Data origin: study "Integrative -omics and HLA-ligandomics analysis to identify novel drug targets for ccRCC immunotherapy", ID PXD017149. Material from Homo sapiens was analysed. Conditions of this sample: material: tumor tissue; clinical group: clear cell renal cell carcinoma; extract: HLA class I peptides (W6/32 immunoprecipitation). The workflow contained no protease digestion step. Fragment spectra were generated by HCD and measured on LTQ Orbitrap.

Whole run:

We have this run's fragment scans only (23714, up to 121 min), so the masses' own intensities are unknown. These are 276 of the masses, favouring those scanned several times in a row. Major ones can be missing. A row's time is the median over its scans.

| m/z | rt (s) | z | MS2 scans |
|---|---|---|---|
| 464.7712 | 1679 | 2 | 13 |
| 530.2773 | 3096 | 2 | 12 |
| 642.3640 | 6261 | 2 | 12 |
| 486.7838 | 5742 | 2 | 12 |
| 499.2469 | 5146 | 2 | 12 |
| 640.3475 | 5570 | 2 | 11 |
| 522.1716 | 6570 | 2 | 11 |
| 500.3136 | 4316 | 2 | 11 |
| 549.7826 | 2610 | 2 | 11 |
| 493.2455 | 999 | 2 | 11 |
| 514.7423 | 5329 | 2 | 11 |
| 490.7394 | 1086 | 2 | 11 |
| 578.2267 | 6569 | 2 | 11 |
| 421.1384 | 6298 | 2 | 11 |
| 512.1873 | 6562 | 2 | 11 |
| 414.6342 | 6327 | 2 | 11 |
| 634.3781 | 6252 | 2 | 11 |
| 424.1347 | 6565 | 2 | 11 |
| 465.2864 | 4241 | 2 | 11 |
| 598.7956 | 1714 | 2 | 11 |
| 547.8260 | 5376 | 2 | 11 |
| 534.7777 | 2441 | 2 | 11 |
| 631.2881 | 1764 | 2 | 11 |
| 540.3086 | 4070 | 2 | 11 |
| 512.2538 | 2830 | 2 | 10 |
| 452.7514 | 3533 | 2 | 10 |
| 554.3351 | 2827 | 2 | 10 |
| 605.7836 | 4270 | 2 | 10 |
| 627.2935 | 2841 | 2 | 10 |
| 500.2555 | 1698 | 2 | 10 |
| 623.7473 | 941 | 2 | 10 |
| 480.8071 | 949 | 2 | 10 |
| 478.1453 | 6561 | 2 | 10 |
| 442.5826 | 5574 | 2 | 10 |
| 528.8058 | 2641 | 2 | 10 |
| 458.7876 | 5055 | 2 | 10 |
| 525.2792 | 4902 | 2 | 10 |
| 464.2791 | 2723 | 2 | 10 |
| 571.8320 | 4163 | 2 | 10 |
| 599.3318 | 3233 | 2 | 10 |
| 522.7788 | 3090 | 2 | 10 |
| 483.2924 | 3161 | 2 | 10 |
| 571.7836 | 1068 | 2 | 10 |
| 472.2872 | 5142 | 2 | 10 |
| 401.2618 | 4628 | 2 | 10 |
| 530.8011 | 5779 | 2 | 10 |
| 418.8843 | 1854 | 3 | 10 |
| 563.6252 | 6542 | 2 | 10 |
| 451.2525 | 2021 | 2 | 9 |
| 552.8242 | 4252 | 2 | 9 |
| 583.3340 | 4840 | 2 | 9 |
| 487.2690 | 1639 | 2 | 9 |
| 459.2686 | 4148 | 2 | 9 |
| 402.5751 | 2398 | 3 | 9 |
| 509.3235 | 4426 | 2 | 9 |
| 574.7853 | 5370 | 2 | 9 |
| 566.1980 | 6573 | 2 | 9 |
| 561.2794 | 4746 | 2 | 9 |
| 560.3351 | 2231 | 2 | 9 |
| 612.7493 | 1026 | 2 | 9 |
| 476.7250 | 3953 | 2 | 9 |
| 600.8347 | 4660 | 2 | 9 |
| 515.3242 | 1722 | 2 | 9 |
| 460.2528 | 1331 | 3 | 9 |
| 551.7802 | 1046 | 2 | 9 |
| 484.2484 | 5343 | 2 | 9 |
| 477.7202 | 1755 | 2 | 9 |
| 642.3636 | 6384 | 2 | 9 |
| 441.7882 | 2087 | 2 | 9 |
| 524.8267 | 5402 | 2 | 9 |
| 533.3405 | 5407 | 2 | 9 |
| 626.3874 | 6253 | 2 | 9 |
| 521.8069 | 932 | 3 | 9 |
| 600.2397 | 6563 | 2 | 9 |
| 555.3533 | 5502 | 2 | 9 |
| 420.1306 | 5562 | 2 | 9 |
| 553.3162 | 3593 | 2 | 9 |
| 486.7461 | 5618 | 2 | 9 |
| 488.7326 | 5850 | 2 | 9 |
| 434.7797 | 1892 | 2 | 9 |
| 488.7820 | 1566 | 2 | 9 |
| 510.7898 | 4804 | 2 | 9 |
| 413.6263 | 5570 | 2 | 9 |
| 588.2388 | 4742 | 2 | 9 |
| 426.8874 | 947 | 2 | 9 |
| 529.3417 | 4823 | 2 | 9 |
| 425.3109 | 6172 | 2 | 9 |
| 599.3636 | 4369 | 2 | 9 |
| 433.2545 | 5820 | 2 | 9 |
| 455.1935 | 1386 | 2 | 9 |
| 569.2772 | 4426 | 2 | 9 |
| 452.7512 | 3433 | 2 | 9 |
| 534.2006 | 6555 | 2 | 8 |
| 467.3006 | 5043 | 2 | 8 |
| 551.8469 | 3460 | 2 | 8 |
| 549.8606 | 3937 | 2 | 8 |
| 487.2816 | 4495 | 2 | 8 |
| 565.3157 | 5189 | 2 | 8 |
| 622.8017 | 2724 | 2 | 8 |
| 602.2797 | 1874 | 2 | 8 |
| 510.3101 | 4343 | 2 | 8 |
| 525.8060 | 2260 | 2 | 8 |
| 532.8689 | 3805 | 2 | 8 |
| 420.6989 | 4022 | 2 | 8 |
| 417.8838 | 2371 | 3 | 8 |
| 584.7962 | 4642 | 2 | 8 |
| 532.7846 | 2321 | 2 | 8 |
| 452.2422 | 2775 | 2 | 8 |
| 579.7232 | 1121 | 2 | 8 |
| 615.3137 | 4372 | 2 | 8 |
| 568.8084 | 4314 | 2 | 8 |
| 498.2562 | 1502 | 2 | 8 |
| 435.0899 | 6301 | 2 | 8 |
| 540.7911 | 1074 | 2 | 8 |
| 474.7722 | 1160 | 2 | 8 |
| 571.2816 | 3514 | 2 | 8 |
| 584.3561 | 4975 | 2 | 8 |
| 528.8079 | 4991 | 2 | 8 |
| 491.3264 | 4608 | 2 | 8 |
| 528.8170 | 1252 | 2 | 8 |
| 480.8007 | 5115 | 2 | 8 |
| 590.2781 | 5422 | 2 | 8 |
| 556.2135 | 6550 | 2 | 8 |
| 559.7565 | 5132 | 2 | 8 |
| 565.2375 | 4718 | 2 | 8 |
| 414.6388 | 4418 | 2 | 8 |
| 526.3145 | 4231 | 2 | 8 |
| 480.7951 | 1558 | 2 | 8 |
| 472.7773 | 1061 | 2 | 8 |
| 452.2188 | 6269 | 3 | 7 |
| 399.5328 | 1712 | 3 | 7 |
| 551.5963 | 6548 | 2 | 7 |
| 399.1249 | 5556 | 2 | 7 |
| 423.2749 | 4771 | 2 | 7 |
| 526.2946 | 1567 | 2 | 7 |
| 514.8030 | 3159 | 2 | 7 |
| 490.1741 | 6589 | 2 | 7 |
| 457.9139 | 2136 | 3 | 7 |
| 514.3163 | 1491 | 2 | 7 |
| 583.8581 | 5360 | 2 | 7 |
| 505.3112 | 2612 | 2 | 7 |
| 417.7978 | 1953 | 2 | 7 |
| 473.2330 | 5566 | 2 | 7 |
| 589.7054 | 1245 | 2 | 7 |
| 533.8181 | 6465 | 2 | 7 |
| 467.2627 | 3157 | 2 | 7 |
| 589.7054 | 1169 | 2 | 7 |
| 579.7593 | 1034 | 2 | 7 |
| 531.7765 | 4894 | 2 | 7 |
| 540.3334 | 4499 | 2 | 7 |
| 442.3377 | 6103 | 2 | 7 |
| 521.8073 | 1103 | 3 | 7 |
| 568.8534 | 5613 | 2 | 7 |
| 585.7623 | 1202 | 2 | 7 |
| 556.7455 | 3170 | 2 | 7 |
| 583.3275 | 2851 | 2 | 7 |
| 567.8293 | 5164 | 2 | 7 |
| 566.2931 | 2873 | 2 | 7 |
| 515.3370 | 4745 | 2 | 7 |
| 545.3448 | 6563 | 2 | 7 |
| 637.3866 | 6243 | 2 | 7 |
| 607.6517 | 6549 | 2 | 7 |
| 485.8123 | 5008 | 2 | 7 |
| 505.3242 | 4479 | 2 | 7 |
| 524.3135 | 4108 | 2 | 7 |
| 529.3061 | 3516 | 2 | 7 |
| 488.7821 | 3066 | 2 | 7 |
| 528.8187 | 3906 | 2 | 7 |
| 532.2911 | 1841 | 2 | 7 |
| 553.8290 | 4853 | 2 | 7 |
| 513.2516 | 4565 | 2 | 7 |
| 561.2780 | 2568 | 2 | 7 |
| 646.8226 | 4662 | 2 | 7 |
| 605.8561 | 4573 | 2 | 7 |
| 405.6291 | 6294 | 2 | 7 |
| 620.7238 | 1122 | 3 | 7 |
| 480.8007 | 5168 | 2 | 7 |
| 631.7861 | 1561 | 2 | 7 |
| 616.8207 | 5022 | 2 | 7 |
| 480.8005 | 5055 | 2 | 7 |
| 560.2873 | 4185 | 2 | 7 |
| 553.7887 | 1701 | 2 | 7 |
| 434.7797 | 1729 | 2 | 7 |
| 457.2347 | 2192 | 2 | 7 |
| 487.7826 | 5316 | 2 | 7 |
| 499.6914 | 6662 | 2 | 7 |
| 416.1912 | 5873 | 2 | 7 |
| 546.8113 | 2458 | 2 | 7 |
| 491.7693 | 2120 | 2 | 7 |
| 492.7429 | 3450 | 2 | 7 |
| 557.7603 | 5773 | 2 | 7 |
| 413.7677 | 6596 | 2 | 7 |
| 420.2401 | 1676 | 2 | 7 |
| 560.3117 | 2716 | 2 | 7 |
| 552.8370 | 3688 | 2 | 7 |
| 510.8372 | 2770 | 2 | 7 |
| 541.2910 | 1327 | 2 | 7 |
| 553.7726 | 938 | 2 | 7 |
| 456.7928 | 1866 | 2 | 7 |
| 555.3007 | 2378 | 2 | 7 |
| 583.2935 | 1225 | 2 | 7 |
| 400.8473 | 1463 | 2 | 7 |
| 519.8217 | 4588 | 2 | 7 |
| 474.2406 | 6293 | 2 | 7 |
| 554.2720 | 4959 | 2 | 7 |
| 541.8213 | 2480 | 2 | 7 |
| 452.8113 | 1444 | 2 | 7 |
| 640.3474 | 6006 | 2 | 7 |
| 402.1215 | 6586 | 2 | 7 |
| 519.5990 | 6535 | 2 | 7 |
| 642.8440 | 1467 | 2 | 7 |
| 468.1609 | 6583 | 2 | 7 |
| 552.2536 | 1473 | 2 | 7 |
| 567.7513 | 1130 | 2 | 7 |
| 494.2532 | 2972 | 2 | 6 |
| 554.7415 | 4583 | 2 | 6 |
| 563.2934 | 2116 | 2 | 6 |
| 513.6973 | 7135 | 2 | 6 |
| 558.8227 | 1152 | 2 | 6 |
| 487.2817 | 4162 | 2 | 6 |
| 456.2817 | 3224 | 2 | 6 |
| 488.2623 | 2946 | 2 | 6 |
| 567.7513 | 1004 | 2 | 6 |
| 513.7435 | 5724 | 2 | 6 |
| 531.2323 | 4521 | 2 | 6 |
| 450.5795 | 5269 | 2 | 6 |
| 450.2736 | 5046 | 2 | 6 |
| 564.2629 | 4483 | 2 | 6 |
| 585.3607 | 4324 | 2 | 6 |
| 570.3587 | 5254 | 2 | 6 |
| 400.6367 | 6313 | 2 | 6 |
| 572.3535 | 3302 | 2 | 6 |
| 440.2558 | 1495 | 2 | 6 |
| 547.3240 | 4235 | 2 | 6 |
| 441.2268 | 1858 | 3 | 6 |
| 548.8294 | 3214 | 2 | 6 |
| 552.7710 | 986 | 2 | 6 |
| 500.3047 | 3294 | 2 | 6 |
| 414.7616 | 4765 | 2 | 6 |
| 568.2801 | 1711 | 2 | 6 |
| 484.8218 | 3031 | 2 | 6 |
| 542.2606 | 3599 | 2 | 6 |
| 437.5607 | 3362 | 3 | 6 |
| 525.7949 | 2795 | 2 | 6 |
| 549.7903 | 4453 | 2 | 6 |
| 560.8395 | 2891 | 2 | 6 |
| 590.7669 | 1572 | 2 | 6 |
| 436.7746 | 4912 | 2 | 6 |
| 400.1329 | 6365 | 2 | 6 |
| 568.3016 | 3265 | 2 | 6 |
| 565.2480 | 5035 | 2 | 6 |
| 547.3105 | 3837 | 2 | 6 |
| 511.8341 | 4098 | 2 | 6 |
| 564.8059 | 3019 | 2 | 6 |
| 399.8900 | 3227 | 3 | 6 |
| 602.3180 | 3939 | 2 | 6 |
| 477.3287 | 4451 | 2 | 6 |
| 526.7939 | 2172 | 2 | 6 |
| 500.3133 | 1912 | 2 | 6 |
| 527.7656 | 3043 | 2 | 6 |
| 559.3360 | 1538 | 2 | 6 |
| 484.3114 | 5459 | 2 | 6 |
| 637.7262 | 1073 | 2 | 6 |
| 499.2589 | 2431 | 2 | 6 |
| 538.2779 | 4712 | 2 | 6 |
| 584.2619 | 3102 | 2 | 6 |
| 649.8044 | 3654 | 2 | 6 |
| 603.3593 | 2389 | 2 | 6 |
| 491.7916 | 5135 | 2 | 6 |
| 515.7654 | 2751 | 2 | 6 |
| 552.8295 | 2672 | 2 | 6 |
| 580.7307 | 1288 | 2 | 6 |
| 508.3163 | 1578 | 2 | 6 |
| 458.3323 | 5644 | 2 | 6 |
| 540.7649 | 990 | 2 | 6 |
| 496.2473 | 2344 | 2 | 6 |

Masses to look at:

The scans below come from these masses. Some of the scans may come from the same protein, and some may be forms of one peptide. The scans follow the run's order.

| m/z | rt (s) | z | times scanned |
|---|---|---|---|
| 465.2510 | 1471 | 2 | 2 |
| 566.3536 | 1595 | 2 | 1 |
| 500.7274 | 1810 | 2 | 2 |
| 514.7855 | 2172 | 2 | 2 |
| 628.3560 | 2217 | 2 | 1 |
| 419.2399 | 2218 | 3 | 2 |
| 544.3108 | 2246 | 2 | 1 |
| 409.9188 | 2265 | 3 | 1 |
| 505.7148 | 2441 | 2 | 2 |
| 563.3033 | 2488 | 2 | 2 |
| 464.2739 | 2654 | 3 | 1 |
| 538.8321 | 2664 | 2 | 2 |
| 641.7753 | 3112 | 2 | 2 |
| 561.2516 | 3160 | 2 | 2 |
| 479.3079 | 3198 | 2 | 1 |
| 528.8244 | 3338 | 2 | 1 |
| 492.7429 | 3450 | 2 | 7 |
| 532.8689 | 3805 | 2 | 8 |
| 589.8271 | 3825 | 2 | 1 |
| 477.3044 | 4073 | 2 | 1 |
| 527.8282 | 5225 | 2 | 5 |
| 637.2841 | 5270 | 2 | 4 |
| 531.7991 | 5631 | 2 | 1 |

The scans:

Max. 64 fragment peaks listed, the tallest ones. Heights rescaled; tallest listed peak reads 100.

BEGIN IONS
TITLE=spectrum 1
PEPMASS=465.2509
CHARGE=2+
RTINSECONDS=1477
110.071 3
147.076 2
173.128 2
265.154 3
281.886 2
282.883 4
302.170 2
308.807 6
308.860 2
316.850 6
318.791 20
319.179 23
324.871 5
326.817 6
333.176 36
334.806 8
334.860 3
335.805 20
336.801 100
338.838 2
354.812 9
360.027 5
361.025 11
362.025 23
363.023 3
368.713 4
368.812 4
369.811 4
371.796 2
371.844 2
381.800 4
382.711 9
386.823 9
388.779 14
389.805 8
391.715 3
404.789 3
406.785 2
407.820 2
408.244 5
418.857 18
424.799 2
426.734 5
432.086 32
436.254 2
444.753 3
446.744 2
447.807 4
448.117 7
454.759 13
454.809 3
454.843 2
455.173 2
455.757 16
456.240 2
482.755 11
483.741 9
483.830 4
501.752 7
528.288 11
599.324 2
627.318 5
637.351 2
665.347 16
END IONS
What each peak is:
  265.154 y2+
  528.288 b6+
  665.347 b7+
  333.176 b7++
  382.711 b8++
  637.351 a7+
  456.240 precursor-H2O++
  110.071 imm. H
Call: GRSAVGHVF
Reliability: 0.80

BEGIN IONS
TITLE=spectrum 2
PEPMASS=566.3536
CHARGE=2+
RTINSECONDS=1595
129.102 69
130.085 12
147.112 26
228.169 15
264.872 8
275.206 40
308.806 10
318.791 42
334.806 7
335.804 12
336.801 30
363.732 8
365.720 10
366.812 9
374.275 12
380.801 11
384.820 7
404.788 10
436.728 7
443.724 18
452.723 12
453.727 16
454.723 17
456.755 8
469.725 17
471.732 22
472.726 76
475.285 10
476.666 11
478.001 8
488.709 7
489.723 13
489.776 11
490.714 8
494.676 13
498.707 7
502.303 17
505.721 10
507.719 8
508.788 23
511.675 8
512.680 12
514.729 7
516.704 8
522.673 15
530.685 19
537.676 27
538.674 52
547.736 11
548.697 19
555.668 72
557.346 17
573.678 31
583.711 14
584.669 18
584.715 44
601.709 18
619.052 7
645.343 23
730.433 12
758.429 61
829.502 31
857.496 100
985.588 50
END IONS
What each peak is:
  147.112 y1+
  275.206 y2+
  374.275 y3+
  645.343 b6+
  758.429 b7+
  857.496 b8+
  985.588 b9+
  129.102 y1-H2O+
  130.085 y1-NH3+
  730.433 a7+
  829.502 a8+
  557.346 precursor-H2O++
Call: GRIGNFIVKK
Reliability: 0.90

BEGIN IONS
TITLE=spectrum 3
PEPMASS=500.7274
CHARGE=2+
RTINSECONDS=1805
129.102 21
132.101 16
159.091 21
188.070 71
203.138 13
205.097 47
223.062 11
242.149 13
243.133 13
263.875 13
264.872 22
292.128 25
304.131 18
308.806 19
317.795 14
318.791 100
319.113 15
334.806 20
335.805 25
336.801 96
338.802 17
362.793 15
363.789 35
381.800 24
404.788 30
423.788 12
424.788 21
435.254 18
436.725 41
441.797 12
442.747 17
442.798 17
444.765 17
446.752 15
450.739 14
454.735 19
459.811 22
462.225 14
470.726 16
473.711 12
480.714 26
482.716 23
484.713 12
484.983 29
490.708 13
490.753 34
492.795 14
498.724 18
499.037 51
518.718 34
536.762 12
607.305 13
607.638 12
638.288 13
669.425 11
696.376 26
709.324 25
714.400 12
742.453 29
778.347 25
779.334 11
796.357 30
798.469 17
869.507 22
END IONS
What each peak is:
  205.097 y1+
  292.128 y2+
  638.288 b6+
  709.324 b7+
  796.357 b8+
  778.347 b8-H2O+
  779.334 b8-NH3+
  159.091 imm. W
Call: GEHTVNASW
Reliability: 0.90

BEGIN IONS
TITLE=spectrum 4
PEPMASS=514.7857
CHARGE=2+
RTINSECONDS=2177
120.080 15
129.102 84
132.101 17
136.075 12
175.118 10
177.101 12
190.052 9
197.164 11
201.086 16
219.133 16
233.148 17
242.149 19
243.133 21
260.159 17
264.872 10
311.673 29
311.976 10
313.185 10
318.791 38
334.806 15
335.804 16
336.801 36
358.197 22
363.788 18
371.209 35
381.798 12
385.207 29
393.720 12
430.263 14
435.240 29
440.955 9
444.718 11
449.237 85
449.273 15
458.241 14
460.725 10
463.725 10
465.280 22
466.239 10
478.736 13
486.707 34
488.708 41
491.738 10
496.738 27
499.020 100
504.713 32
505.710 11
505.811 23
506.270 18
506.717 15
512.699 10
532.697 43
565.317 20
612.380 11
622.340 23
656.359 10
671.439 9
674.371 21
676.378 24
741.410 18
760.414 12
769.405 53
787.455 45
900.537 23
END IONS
What each peak is:
  132.101 y1+
  260.159 y2+
  565.317 b5+
  622.340 b6+
  311.673 b6++
  769.405 b7+
  385.207 b7++
  449.237 b8++
  242.149 y2-H2O+
  243.133 y2-NH3+
  741.410 a7+
  506.270 precursor-NH3++
  120.080 imm. F
Call: GRITHGFQL
Reliability: 0.75
Likely interfering peptide: KLLSKTPEL (2+, m/z 514.82): y3+ 358.197, b6+ 671.439, y6+ 674.371, y7+ 787.455, y8+ 900.537

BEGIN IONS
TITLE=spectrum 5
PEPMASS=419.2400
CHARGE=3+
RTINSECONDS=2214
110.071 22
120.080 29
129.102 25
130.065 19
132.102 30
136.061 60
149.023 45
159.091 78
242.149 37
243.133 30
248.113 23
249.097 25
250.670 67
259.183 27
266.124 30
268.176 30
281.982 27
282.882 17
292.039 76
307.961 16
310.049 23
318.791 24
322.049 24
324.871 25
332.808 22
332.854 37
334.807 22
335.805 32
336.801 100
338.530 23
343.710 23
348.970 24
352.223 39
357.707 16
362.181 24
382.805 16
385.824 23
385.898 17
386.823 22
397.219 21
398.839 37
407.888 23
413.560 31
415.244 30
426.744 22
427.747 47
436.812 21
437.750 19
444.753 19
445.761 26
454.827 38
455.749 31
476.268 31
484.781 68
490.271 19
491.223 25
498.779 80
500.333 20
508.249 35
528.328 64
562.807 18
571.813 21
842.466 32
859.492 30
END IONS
What each peak is:
  132.102 y1+
  397.219 y3+
  859.492 b6+
  498.779 b7++
  562.807 b8++
  242.149 y2-H2O+
  243.133 y2-NH3+
  508.249 y4-NH3+
  268.176 b2-NH3+
  415.244 b3-NH3+
  528.328 b4-NH3+
  357.707 b5-NH3++
  842.466 b6-NH3+
  490.271 b7-NH3++
  413.560 precursor-NH3+++
  110.071 imm. H
  120.080 imm. F
  159.091 imm. W
Call: KRFLWQHQL
Reliability: 0.90

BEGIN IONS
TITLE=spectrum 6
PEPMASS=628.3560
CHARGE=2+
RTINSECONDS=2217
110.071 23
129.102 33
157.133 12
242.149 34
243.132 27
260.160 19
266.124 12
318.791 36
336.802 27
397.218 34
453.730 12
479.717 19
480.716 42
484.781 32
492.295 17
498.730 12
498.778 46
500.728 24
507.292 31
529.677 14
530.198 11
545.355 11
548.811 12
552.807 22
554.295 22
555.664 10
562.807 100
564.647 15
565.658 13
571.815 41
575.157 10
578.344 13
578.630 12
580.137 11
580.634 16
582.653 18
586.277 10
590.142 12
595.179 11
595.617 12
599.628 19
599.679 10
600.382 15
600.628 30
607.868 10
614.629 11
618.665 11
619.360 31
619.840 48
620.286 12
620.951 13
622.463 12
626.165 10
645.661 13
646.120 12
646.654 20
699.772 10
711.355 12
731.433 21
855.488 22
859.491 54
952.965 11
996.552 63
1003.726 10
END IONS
The same neutral mass as scan 5, at another charge and at about the same time. Shared peaks include that scan's b6+, b7++, b8++ and y3+.
What each peak is:
  260.160 y2+
  397.218 y3+
  711.355 y5+
  545.355 b4+
  731.433 b5+
  859.491 b6+
  996.552 b7+
  498.778 b7++
  562.807 b8++
  242.149 y2-H2O+
  243.132 y2-NH3+
  554.295 b8-NH3++
  619.840 precursor-NH3++
  110.071 imm. H
Call: KRFLWQHQL
Reliability: 0.99

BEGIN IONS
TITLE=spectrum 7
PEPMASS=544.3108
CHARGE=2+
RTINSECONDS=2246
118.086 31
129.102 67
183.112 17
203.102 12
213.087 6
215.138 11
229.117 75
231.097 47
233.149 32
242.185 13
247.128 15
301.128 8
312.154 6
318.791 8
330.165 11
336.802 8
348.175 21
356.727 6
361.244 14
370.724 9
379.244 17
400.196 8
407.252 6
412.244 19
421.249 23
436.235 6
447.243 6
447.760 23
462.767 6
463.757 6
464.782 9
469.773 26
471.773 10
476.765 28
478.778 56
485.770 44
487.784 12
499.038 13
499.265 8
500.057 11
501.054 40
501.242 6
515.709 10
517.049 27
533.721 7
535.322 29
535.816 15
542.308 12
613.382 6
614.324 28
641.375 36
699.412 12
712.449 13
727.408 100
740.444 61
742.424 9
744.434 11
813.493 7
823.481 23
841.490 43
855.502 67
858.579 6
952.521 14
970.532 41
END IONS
What each peak is:
  118.086 y1+
  247.128 y2+
  348.175 y3+
  447.243 y4+
  242.185 b2+
  379.244 b3+
  542.308 b4+
  641.375 b5+
  740.444 b6+
  370.724 b6++
  841.490 b7+
  421.249 b7++
  970.532 b8+
  485.770 b8++
  229.117 y2-H2O+
  330.165 y3-H2O+
  823.481 b7-H2O+
  412.244 b7-H2O++
  952.521 b8-H2O+
  476.765 b8-H2O++
  613.382 a5+
  712.449 a6+
  813.493 a7+
  400.196 internal HYV
  499.265 internal HYVV
Call: KLHYVVTEV
Reliability: 0.99

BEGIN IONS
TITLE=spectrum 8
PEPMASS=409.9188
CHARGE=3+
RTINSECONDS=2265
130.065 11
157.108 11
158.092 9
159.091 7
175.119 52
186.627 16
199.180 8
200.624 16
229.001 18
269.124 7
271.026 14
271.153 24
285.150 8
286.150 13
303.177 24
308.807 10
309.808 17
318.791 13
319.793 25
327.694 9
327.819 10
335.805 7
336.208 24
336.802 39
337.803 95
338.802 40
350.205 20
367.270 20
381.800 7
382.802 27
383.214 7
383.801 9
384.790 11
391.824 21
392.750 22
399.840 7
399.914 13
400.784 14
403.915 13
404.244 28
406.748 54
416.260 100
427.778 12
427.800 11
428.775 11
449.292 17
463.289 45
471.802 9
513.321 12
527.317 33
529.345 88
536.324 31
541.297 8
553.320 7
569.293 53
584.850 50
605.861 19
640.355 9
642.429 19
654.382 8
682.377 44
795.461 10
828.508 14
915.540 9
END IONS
What each peak is:
  175.119 y1+
  303.177 y2+
  416.260 y3+
  529.345 y4+
  642.429 y5+
  828.508 y6+
  915.540 y7+
  536.324 y8++
  157.108 b2++
  200.624 b3++
  350.205 b5++
  406.748 b6++
  463.289 b7++
  527.317 b8++
  158.092 y1-NH3+
  286.150 y2-NH3+
  383.214 b3-NH3+
  569.293 b4-NH3+
  285.150 b4-NH3++
  682.377 b5-NH3+
  795.461 b6-NH3+
  403.915 precursor-H2O+++
  404.244 precursor-NH3+++
  159.091 imm. W
Call: RRSWLIIQR
Reliability: 0.99

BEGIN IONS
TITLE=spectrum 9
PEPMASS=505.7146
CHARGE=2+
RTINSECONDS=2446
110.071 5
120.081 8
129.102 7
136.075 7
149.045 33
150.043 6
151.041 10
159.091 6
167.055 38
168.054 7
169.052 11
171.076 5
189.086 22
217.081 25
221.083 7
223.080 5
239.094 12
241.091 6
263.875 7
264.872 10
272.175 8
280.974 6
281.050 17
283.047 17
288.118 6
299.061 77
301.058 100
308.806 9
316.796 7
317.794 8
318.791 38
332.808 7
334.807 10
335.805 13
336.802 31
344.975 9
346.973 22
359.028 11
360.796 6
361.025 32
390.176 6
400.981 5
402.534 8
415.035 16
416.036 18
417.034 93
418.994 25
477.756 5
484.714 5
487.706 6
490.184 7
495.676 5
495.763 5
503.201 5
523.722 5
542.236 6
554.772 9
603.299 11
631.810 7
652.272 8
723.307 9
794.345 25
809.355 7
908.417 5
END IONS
What each peak is:
  390.176 y3+
  652.272 y5+
  723.307 y6+
  794.345 y7+
  217.081 b2+
  288.118 b3+
  189.086 a2+
  110.071 imm. H
  120.081 imm. F
Call: SEAAFDHSF
Reliability: 0.90

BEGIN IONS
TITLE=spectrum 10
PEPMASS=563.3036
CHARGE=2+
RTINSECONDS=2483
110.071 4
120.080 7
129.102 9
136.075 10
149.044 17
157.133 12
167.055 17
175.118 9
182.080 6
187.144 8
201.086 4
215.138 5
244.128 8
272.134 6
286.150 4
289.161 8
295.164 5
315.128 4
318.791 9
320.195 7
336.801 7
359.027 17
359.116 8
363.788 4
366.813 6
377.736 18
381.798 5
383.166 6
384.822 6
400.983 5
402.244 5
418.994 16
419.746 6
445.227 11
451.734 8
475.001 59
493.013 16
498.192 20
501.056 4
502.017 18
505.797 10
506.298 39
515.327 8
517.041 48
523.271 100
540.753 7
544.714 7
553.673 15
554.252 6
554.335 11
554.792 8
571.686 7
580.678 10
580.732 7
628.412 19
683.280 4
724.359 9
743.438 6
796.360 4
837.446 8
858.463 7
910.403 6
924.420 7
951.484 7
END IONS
What each peak is:
  175.118 y1+
  289.161 y2+
  402.244 y3+
  515.327 y4+
  628.412 y5+
  743.438 y6+
  858.463 y7+
  383.166 b3+
  498.192 b4+
  724.359 b6+
  837.446 b7+
  951.484 b8+
  272.134 y2-NH3+
  554.792 precursor-NH3++
Call: [Gln->pyro-Glu]-QRDDILINR
Reliability: 0.99

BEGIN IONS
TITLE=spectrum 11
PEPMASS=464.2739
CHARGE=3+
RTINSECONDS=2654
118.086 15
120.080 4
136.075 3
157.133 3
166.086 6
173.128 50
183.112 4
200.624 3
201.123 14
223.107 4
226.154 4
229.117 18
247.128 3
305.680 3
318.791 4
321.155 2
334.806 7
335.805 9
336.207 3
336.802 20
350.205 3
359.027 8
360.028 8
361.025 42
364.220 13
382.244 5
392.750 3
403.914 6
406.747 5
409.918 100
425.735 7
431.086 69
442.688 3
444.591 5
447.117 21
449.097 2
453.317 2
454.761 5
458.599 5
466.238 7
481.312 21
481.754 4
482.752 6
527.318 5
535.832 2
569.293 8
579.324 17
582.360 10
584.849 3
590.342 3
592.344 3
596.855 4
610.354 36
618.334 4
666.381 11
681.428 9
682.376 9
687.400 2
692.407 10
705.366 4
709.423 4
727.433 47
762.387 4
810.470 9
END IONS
Relative to scan 8, the neutral mass is about 163.07 Da heavier. Recurring here: that scan's b3++, b5++, b6++ and b8++. Shifted by that mass: that scan's y2+ to 466.238 (y3+ here), y3+ to 579.324 (y4+ here), y4+ to 692.407 (y5+ here).
What each peak is:
  466.238 y3+
  579.324 y4+
  692.407 y5+
  200.624 b3++
  350.205 b5++
  406.747 b6++
  527.318 b8++
  321.155 y2-NH3+
  569.293 b4-NH3+
  682.376 b5-NH3+
  596.855 b9-NH3++
  458.599 precursor-NH3+++
  136.075 imm. Y
Call: RRSWLIIQRY
Reliability: 0.90

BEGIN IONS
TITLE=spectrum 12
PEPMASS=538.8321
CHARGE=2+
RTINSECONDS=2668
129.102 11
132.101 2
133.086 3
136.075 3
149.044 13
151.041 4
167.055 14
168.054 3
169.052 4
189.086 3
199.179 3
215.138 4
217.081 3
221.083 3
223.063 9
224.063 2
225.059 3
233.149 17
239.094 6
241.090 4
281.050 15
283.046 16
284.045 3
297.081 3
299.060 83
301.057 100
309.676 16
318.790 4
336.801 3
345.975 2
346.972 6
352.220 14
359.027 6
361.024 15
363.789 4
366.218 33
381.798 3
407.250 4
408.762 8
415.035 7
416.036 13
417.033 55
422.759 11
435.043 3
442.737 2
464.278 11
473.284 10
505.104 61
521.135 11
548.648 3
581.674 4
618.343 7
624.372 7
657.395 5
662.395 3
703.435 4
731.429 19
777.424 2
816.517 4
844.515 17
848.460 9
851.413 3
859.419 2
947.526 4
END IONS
What each peak is:
  132.101 y1+
  233.149 y2+
  407.250 b3+
  618.343 b5+
  309.676 b5++
  731.429 b6+
  366.218 b6++
  844.515 b7+
  422.759 b7++
  473.284 b8++
  215.138 y2-H2O+
  464.278 b8-H2O++
  703.435 a6+
  816.517 a7+
Call: IRHPNIITL
Reliability: 0.99

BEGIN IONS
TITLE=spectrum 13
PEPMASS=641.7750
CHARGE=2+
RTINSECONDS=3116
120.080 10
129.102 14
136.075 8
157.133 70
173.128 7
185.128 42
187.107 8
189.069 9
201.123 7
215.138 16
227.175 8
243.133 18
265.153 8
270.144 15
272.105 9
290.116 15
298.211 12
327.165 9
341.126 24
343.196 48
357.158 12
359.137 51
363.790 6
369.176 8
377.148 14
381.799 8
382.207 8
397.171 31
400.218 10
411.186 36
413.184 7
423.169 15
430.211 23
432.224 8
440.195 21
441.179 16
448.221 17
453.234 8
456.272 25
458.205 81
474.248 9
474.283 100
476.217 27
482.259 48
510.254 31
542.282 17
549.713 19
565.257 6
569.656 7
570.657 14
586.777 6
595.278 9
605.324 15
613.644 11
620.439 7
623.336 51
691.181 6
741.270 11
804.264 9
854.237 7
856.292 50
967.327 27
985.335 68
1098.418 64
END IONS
What each peak is: none made
Call: unknown

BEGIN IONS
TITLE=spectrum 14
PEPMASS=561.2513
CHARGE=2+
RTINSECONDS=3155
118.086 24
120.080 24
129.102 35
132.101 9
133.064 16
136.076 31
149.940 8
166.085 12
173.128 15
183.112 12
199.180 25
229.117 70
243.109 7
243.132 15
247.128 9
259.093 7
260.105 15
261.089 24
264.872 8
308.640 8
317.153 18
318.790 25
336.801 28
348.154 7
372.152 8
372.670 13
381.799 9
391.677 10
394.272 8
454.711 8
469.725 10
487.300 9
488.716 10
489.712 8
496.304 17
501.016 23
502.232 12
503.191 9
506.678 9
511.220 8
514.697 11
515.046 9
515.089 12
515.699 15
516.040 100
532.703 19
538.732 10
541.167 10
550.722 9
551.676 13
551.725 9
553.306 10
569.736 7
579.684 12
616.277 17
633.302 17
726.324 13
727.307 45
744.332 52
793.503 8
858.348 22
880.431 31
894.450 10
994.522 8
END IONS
What each peak is:
  118.086 y1+
  247.128 y2+
  260.105 b2+
  502.232 b4+
  616.277 b5+
  744.332 b6+
  229.117 y2-H2O+
  726.324 b6-H2O+
  727.307 b6-NH3+
  858.348 b7-NH3+
  372.152 internal ENQ
  503.191 internal ENQM
Call: QMLENQMEV
Reliability: 0.99

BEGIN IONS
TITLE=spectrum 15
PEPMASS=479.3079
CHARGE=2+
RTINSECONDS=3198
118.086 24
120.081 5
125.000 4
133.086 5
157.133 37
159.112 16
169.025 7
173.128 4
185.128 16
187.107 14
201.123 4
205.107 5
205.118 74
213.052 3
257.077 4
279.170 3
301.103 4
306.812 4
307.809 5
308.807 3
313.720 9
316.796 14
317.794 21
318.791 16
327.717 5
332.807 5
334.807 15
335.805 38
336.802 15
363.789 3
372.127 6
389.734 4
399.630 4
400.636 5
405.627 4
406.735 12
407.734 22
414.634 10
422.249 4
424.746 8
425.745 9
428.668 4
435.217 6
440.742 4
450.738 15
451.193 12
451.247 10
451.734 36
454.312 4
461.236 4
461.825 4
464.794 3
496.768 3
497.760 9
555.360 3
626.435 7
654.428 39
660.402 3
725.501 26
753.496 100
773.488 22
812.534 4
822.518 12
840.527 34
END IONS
What each peak is:
  118.086 y1+
  205.118 y2+
  660.402 y6+
  773.488 y7+
  185.128 b2+
  454.312 b4+
  555.360 b5+
  654.428 b6+
  327.717 b6++
  753.496 b7+
  840.527 b8+
  187.107 y2-H2O+
  822.518 b8-H2O+
  157.133 a2+
  626.435 a6+
  725.501 a7+
  812.534 a8+
  173.128 internal TV-CO
  201.123 internal TV
Call: ALLRTVVSV
Reliability: 0.99

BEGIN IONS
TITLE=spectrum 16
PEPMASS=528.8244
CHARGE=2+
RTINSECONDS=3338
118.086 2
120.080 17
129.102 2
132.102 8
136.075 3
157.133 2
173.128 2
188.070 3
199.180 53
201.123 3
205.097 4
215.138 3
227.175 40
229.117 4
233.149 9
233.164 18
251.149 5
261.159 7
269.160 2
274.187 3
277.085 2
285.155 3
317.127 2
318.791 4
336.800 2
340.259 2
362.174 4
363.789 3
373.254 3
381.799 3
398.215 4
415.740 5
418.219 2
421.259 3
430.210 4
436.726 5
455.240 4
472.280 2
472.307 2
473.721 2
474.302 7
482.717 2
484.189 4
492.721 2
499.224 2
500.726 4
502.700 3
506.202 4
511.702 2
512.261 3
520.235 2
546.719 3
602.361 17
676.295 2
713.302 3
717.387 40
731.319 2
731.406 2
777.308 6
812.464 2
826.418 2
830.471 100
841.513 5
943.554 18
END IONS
What each peak is:
  118.086 y1+
  274.187 y2+
  373.254 y3+
  474.302 y4+
  602.361 y5+
  717.387 y6+
  830.471 y7+
  415.740 y7++
  943.554 y8+
  472.280 y8++
  227.175 b2+
  340.259 b3+
  812.464 y7-H2O+
  199.180 a2+
  173.128 internal TV-CO
  201.123 internal TV
  229.117 internal LD
Call: ILLDQTVRV
Reliability: 0.99

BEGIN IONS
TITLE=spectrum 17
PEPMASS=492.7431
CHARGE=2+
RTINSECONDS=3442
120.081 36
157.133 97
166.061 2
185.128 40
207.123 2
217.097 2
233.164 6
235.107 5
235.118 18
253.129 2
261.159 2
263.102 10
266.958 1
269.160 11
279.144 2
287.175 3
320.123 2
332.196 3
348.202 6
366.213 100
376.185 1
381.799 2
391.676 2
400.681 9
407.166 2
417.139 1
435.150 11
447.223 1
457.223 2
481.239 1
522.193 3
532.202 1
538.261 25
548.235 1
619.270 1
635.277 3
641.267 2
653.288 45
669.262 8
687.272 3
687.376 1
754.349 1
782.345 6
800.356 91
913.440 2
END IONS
What each peak is:
  269.160 y2+
  366.213 y3+
  481.239 y4+
  538.261 y5+
  653.288 y6+
  800.356 y7+
  400.681 y7++
  913.440 y8+
  457.223 y8++
  185.128 b2+
  332.196 b3+
  447.223 b4+
  619.270 b6+
  348.202 y3-H2O+
  635.277 y6-H2O+
  782.345 y7-H2O+
  391.676 y7-H2O++
  157.133 a2+
  207.123 internal PH-CO
  233.164 internal LF-CO
  235.107 internal FD-CO
  235.118 internal PH
  261.159 internal LF
  263.102 internal FD
  320.123 internal FDG
  376.185 internal LFD
  407.166 internal GDPH
  435.150 internal FDGD
  120.081 imm. F
Call: ALFDGDPHL
Reliability: 0.99

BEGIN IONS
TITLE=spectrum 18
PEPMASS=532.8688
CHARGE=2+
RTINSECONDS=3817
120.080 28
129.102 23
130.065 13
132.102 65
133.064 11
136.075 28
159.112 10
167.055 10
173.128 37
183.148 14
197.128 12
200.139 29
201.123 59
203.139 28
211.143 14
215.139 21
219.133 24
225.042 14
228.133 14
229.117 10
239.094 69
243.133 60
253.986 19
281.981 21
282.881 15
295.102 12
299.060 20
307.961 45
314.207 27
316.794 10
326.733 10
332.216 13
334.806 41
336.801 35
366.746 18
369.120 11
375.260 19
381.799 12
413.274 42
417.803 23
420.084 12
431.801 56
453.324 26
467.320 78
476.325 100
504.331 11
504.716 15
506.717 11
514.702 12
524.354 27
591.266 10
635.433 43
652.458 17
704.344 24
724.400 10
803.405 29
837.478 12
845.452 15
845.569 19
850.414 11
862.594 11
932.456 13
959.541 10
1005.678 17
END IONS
What each peak is:
  132.102 y1+
  203.139 y2+
  413.274 y4+
  652.458 b5+
  326.733 b5++
  375.260 b6++
  862.594 b7+
  431.801 b7++
  467.320 b8++
  635.433 b5-NH3+
  366.746 b6-NH3++
  845.569 b7-NH3+
  524.354 precursor-NH3++
Call: RRLLIPLAL
Reliability: 0.70

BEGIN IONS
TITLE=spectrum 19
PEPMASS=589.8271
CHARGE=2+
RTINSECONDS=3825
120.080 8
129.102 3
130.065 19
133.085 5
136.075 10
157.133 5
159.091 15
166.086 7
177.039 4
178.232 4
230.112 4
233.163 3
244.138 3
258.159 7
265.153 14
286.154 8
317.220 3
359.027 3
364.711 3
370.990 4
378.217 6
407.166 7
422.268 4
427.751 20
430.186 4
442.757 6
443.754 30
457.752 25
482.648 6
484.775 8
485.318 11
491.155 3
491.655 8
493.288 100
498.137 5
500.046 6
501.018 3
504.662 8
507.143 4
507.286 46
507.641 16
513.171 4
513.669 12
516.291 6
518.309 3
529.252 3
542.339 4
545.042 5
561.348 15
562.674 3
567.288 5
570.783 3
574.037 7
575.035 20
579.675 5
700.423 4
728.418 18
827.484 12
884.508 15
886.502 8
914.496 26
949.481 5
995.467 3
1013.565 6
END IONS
What each peak is:
  166.086 y1+
  265.153 y2+
  244.138 b2+
  485.318 b4+
  542.339 b5+
  728.418 b6+
  364.711 b6++
  914.496 b7+
  457.752 b7++
  1013.565 b8+
  507.286 b8++
  700.423 a6+
  886.502 a7+
  430.186 internal GWW
  529.252 internal GWWV
  120.080 imm. F
  159.091 imm. W
Call: SRIKGWWVF
Reliability: 0.99

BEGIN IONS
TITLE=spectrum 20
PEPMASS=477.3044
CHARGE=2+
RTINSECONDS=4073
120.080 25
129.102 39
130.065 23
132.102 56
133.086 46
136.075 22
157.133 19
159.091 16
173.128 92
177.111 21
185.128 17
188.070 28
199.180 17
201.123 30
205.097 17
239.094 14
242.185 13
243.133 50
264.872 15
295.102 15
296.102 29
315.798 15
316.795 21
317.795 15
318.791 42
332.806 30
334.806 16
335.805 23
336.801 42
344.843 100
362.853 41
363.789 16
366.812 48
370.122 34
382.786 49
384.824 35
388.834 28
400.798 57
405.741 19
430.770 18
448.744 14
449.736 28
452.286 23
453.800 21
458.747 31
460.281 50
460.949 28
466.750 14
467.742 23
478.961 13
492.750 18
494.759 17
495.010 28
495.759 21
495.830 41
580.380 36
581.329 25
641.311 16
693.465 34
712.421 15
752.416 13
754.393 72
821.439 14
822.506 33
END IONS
What each peak is:
  132.102 y1+
  712.421 y7+
  242.185 b2+
  580.380 b6+
  693.465 b7+
  822.506 b8+
  243.133 y2-H2O+
Call: KLPGIALEL
Reliability: 0.90

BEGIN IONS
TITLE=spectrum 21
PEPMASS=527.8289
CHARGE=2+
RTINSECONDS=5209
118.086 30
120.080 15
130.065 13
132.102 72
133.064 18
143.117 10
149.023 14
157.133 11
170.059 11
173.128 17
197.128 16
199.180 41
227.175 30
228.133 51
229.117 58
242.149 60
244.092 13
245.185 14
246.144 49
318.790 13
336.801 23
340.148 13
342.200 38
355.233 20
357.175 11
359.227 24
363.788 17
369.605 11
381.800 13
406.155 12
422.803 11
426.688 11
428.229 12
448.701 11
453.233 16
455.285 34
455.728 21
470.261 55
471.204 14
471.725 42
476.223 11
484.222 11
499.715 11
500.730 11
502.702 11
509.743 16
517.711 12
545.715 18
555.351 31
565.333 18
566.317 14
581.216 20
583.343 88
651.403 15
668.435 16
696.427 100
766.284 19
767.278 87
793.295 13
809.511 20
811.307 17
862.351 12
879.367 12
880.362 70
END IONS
What each peak is:
  118.086 y1+
  246.144 y2+
  359.227 y3+
  227.175 b2+
  355.233 b3+
  470.261 b4+
  583.343 b5+
  696.427 b6+
  809.511 b7+
  228.133 y2-H2O+
  229.117 y2-NH3+
  342.200 y3-NH3+
  455.285 y4-NH3+
  453.233 b4-NH3+
  565.333 b5-H2O+
  566.317 b5-NH3+
  199.180 a2+
  555.351 a5+
  668.435 a6+
  357.175 internal LQD
Call: LLQDIILQV
Reliability: 0.99

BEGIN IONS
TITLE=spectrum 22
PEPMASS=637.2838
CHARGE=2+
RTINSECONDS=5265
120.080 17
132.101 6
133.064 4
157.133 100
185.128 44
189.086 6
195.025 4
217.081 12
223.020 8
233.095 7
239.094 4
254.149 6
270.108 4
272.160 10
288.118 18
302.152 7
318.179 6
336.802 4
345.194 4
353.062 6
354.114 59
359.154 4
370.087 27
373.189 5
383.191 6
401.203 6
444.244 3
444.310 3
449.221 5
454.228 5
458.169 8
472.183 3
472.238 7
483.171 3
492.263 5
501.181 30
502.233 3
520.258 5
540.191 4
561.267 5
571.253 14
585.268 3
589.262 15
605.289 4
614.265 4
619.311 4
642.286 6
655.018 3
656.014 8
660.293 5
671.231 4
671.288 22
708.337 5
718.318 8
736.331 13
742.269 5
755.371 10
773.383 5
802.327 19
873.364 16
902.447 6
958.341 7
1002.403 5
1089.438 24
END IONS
What each peak is: none made
Call: no confident match

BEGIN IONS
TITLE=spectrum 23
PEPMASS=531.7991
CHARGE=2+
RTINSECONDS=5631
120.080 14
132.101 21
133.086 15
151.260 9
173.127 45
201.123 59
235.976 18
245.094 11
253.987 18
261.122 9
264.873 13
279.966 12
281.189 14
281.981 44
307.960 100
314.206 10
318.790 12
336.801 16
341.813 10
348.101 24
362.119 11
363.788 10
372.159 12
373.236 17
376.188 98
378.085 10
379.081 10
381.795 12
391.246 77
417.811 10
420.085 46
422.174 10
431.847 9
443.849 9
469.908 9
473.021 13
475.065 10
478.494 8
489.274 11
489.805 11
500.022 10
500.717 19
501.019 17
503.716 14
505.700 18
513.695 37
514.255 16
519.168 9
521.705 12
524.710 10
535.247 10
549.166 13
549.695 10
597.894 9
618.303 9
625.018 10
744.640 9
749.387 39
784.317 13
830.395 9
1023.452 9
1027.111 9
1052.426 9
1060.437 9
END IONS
What each peak is:
  132.101 y1+
  376.188 y3+
  489.274 y4+
  749.387 y6+
  201.123 b2+
  314.206 b3+
  173.127 a2+
Call: SLLPYLPM[Oxidation]L
Reliability: 0.80

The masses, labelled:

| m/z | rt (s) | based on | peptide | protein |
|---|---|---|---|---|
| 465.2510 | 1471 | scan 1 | GRSAVGHVF (uncertain) | VIRMA, if the peptide is right |
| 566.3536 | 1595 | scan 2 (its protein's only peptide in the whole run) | GRIGNFIVKK | SORD (rests on one peptide) |
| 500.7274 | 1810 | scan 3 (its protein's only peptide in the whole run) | GEHTVNASW | PGPEP1 (rests on one peptide) |
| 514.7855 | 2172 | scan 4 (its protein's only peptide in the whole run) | GRITHGFQL (uncertain) | CNOT6L, if the peptide is right (rests on one peptide) |
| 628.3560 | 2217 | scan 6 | KRFLWQHQL | INTS5 |
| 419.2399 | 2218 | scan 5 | KRFLWQHQL | INTS5 |
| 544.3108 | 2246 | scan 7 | KLHYVVTEV | TRRAP |
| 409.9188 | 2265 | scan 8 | RRSWLIIQR | AOC1 |
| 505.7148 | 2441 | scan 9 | SEAAFDHSF | PRUNE2 |
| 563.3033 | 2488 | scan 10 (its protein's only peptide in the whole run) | [Gln->pyro-Glu]-QRDDILINR | UTP15 (rests on one peptide) |
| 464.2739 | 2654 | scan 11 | RRSWLIIQRY | AOC1 |
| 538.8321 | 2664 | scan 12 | IRHPNIITL | DAPK3 |
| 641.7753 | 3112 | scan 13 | not assigned | - |
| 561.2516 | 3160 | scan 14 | QMLENQMEV | SPTBN1 |
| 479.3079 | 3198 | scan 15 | ALLRTVVSV | GALNT2 |
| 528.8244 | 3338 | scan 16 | ILLDQTVRV | VIRMA |
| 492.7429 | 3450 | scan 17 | ALFDGDPHL | PRUNE2 |
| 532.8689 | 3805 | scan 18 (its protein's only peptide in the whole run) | RRLLIPLAL (uncertain) | RARRES2, if the peptide is right (rests on one peptide) |
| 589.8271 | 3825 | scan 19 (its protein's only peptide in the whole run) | SRIKGWWVF | TMEM120A (rests on one peptide) |
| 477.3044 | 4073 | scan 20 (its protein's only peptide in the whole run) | KLPGIALEL | LAMA1 (rests on one peptide) |
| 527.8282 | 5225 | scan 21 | LLQDIILQV | FBXL3 |
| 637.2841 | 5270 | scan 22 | not assigned | - |
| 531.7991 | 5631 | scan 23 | SLLPYLPM[Oxidation]L (uncertain) | TRRAP, if the peptide is right |

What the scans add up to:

- Scans 8 and 11: 2 peptides of Diamine oxidase [copper-containing] (AOC1, P19801). These scans cover residues 197-206 of its 751 residues.
- Scans 9 and 17: 2 peptides of Protein prune homolog 2 (PRUNE2, Q8WUY3). These scans cover residues 2265-2273 and 2295-2303 of its 3088 residues.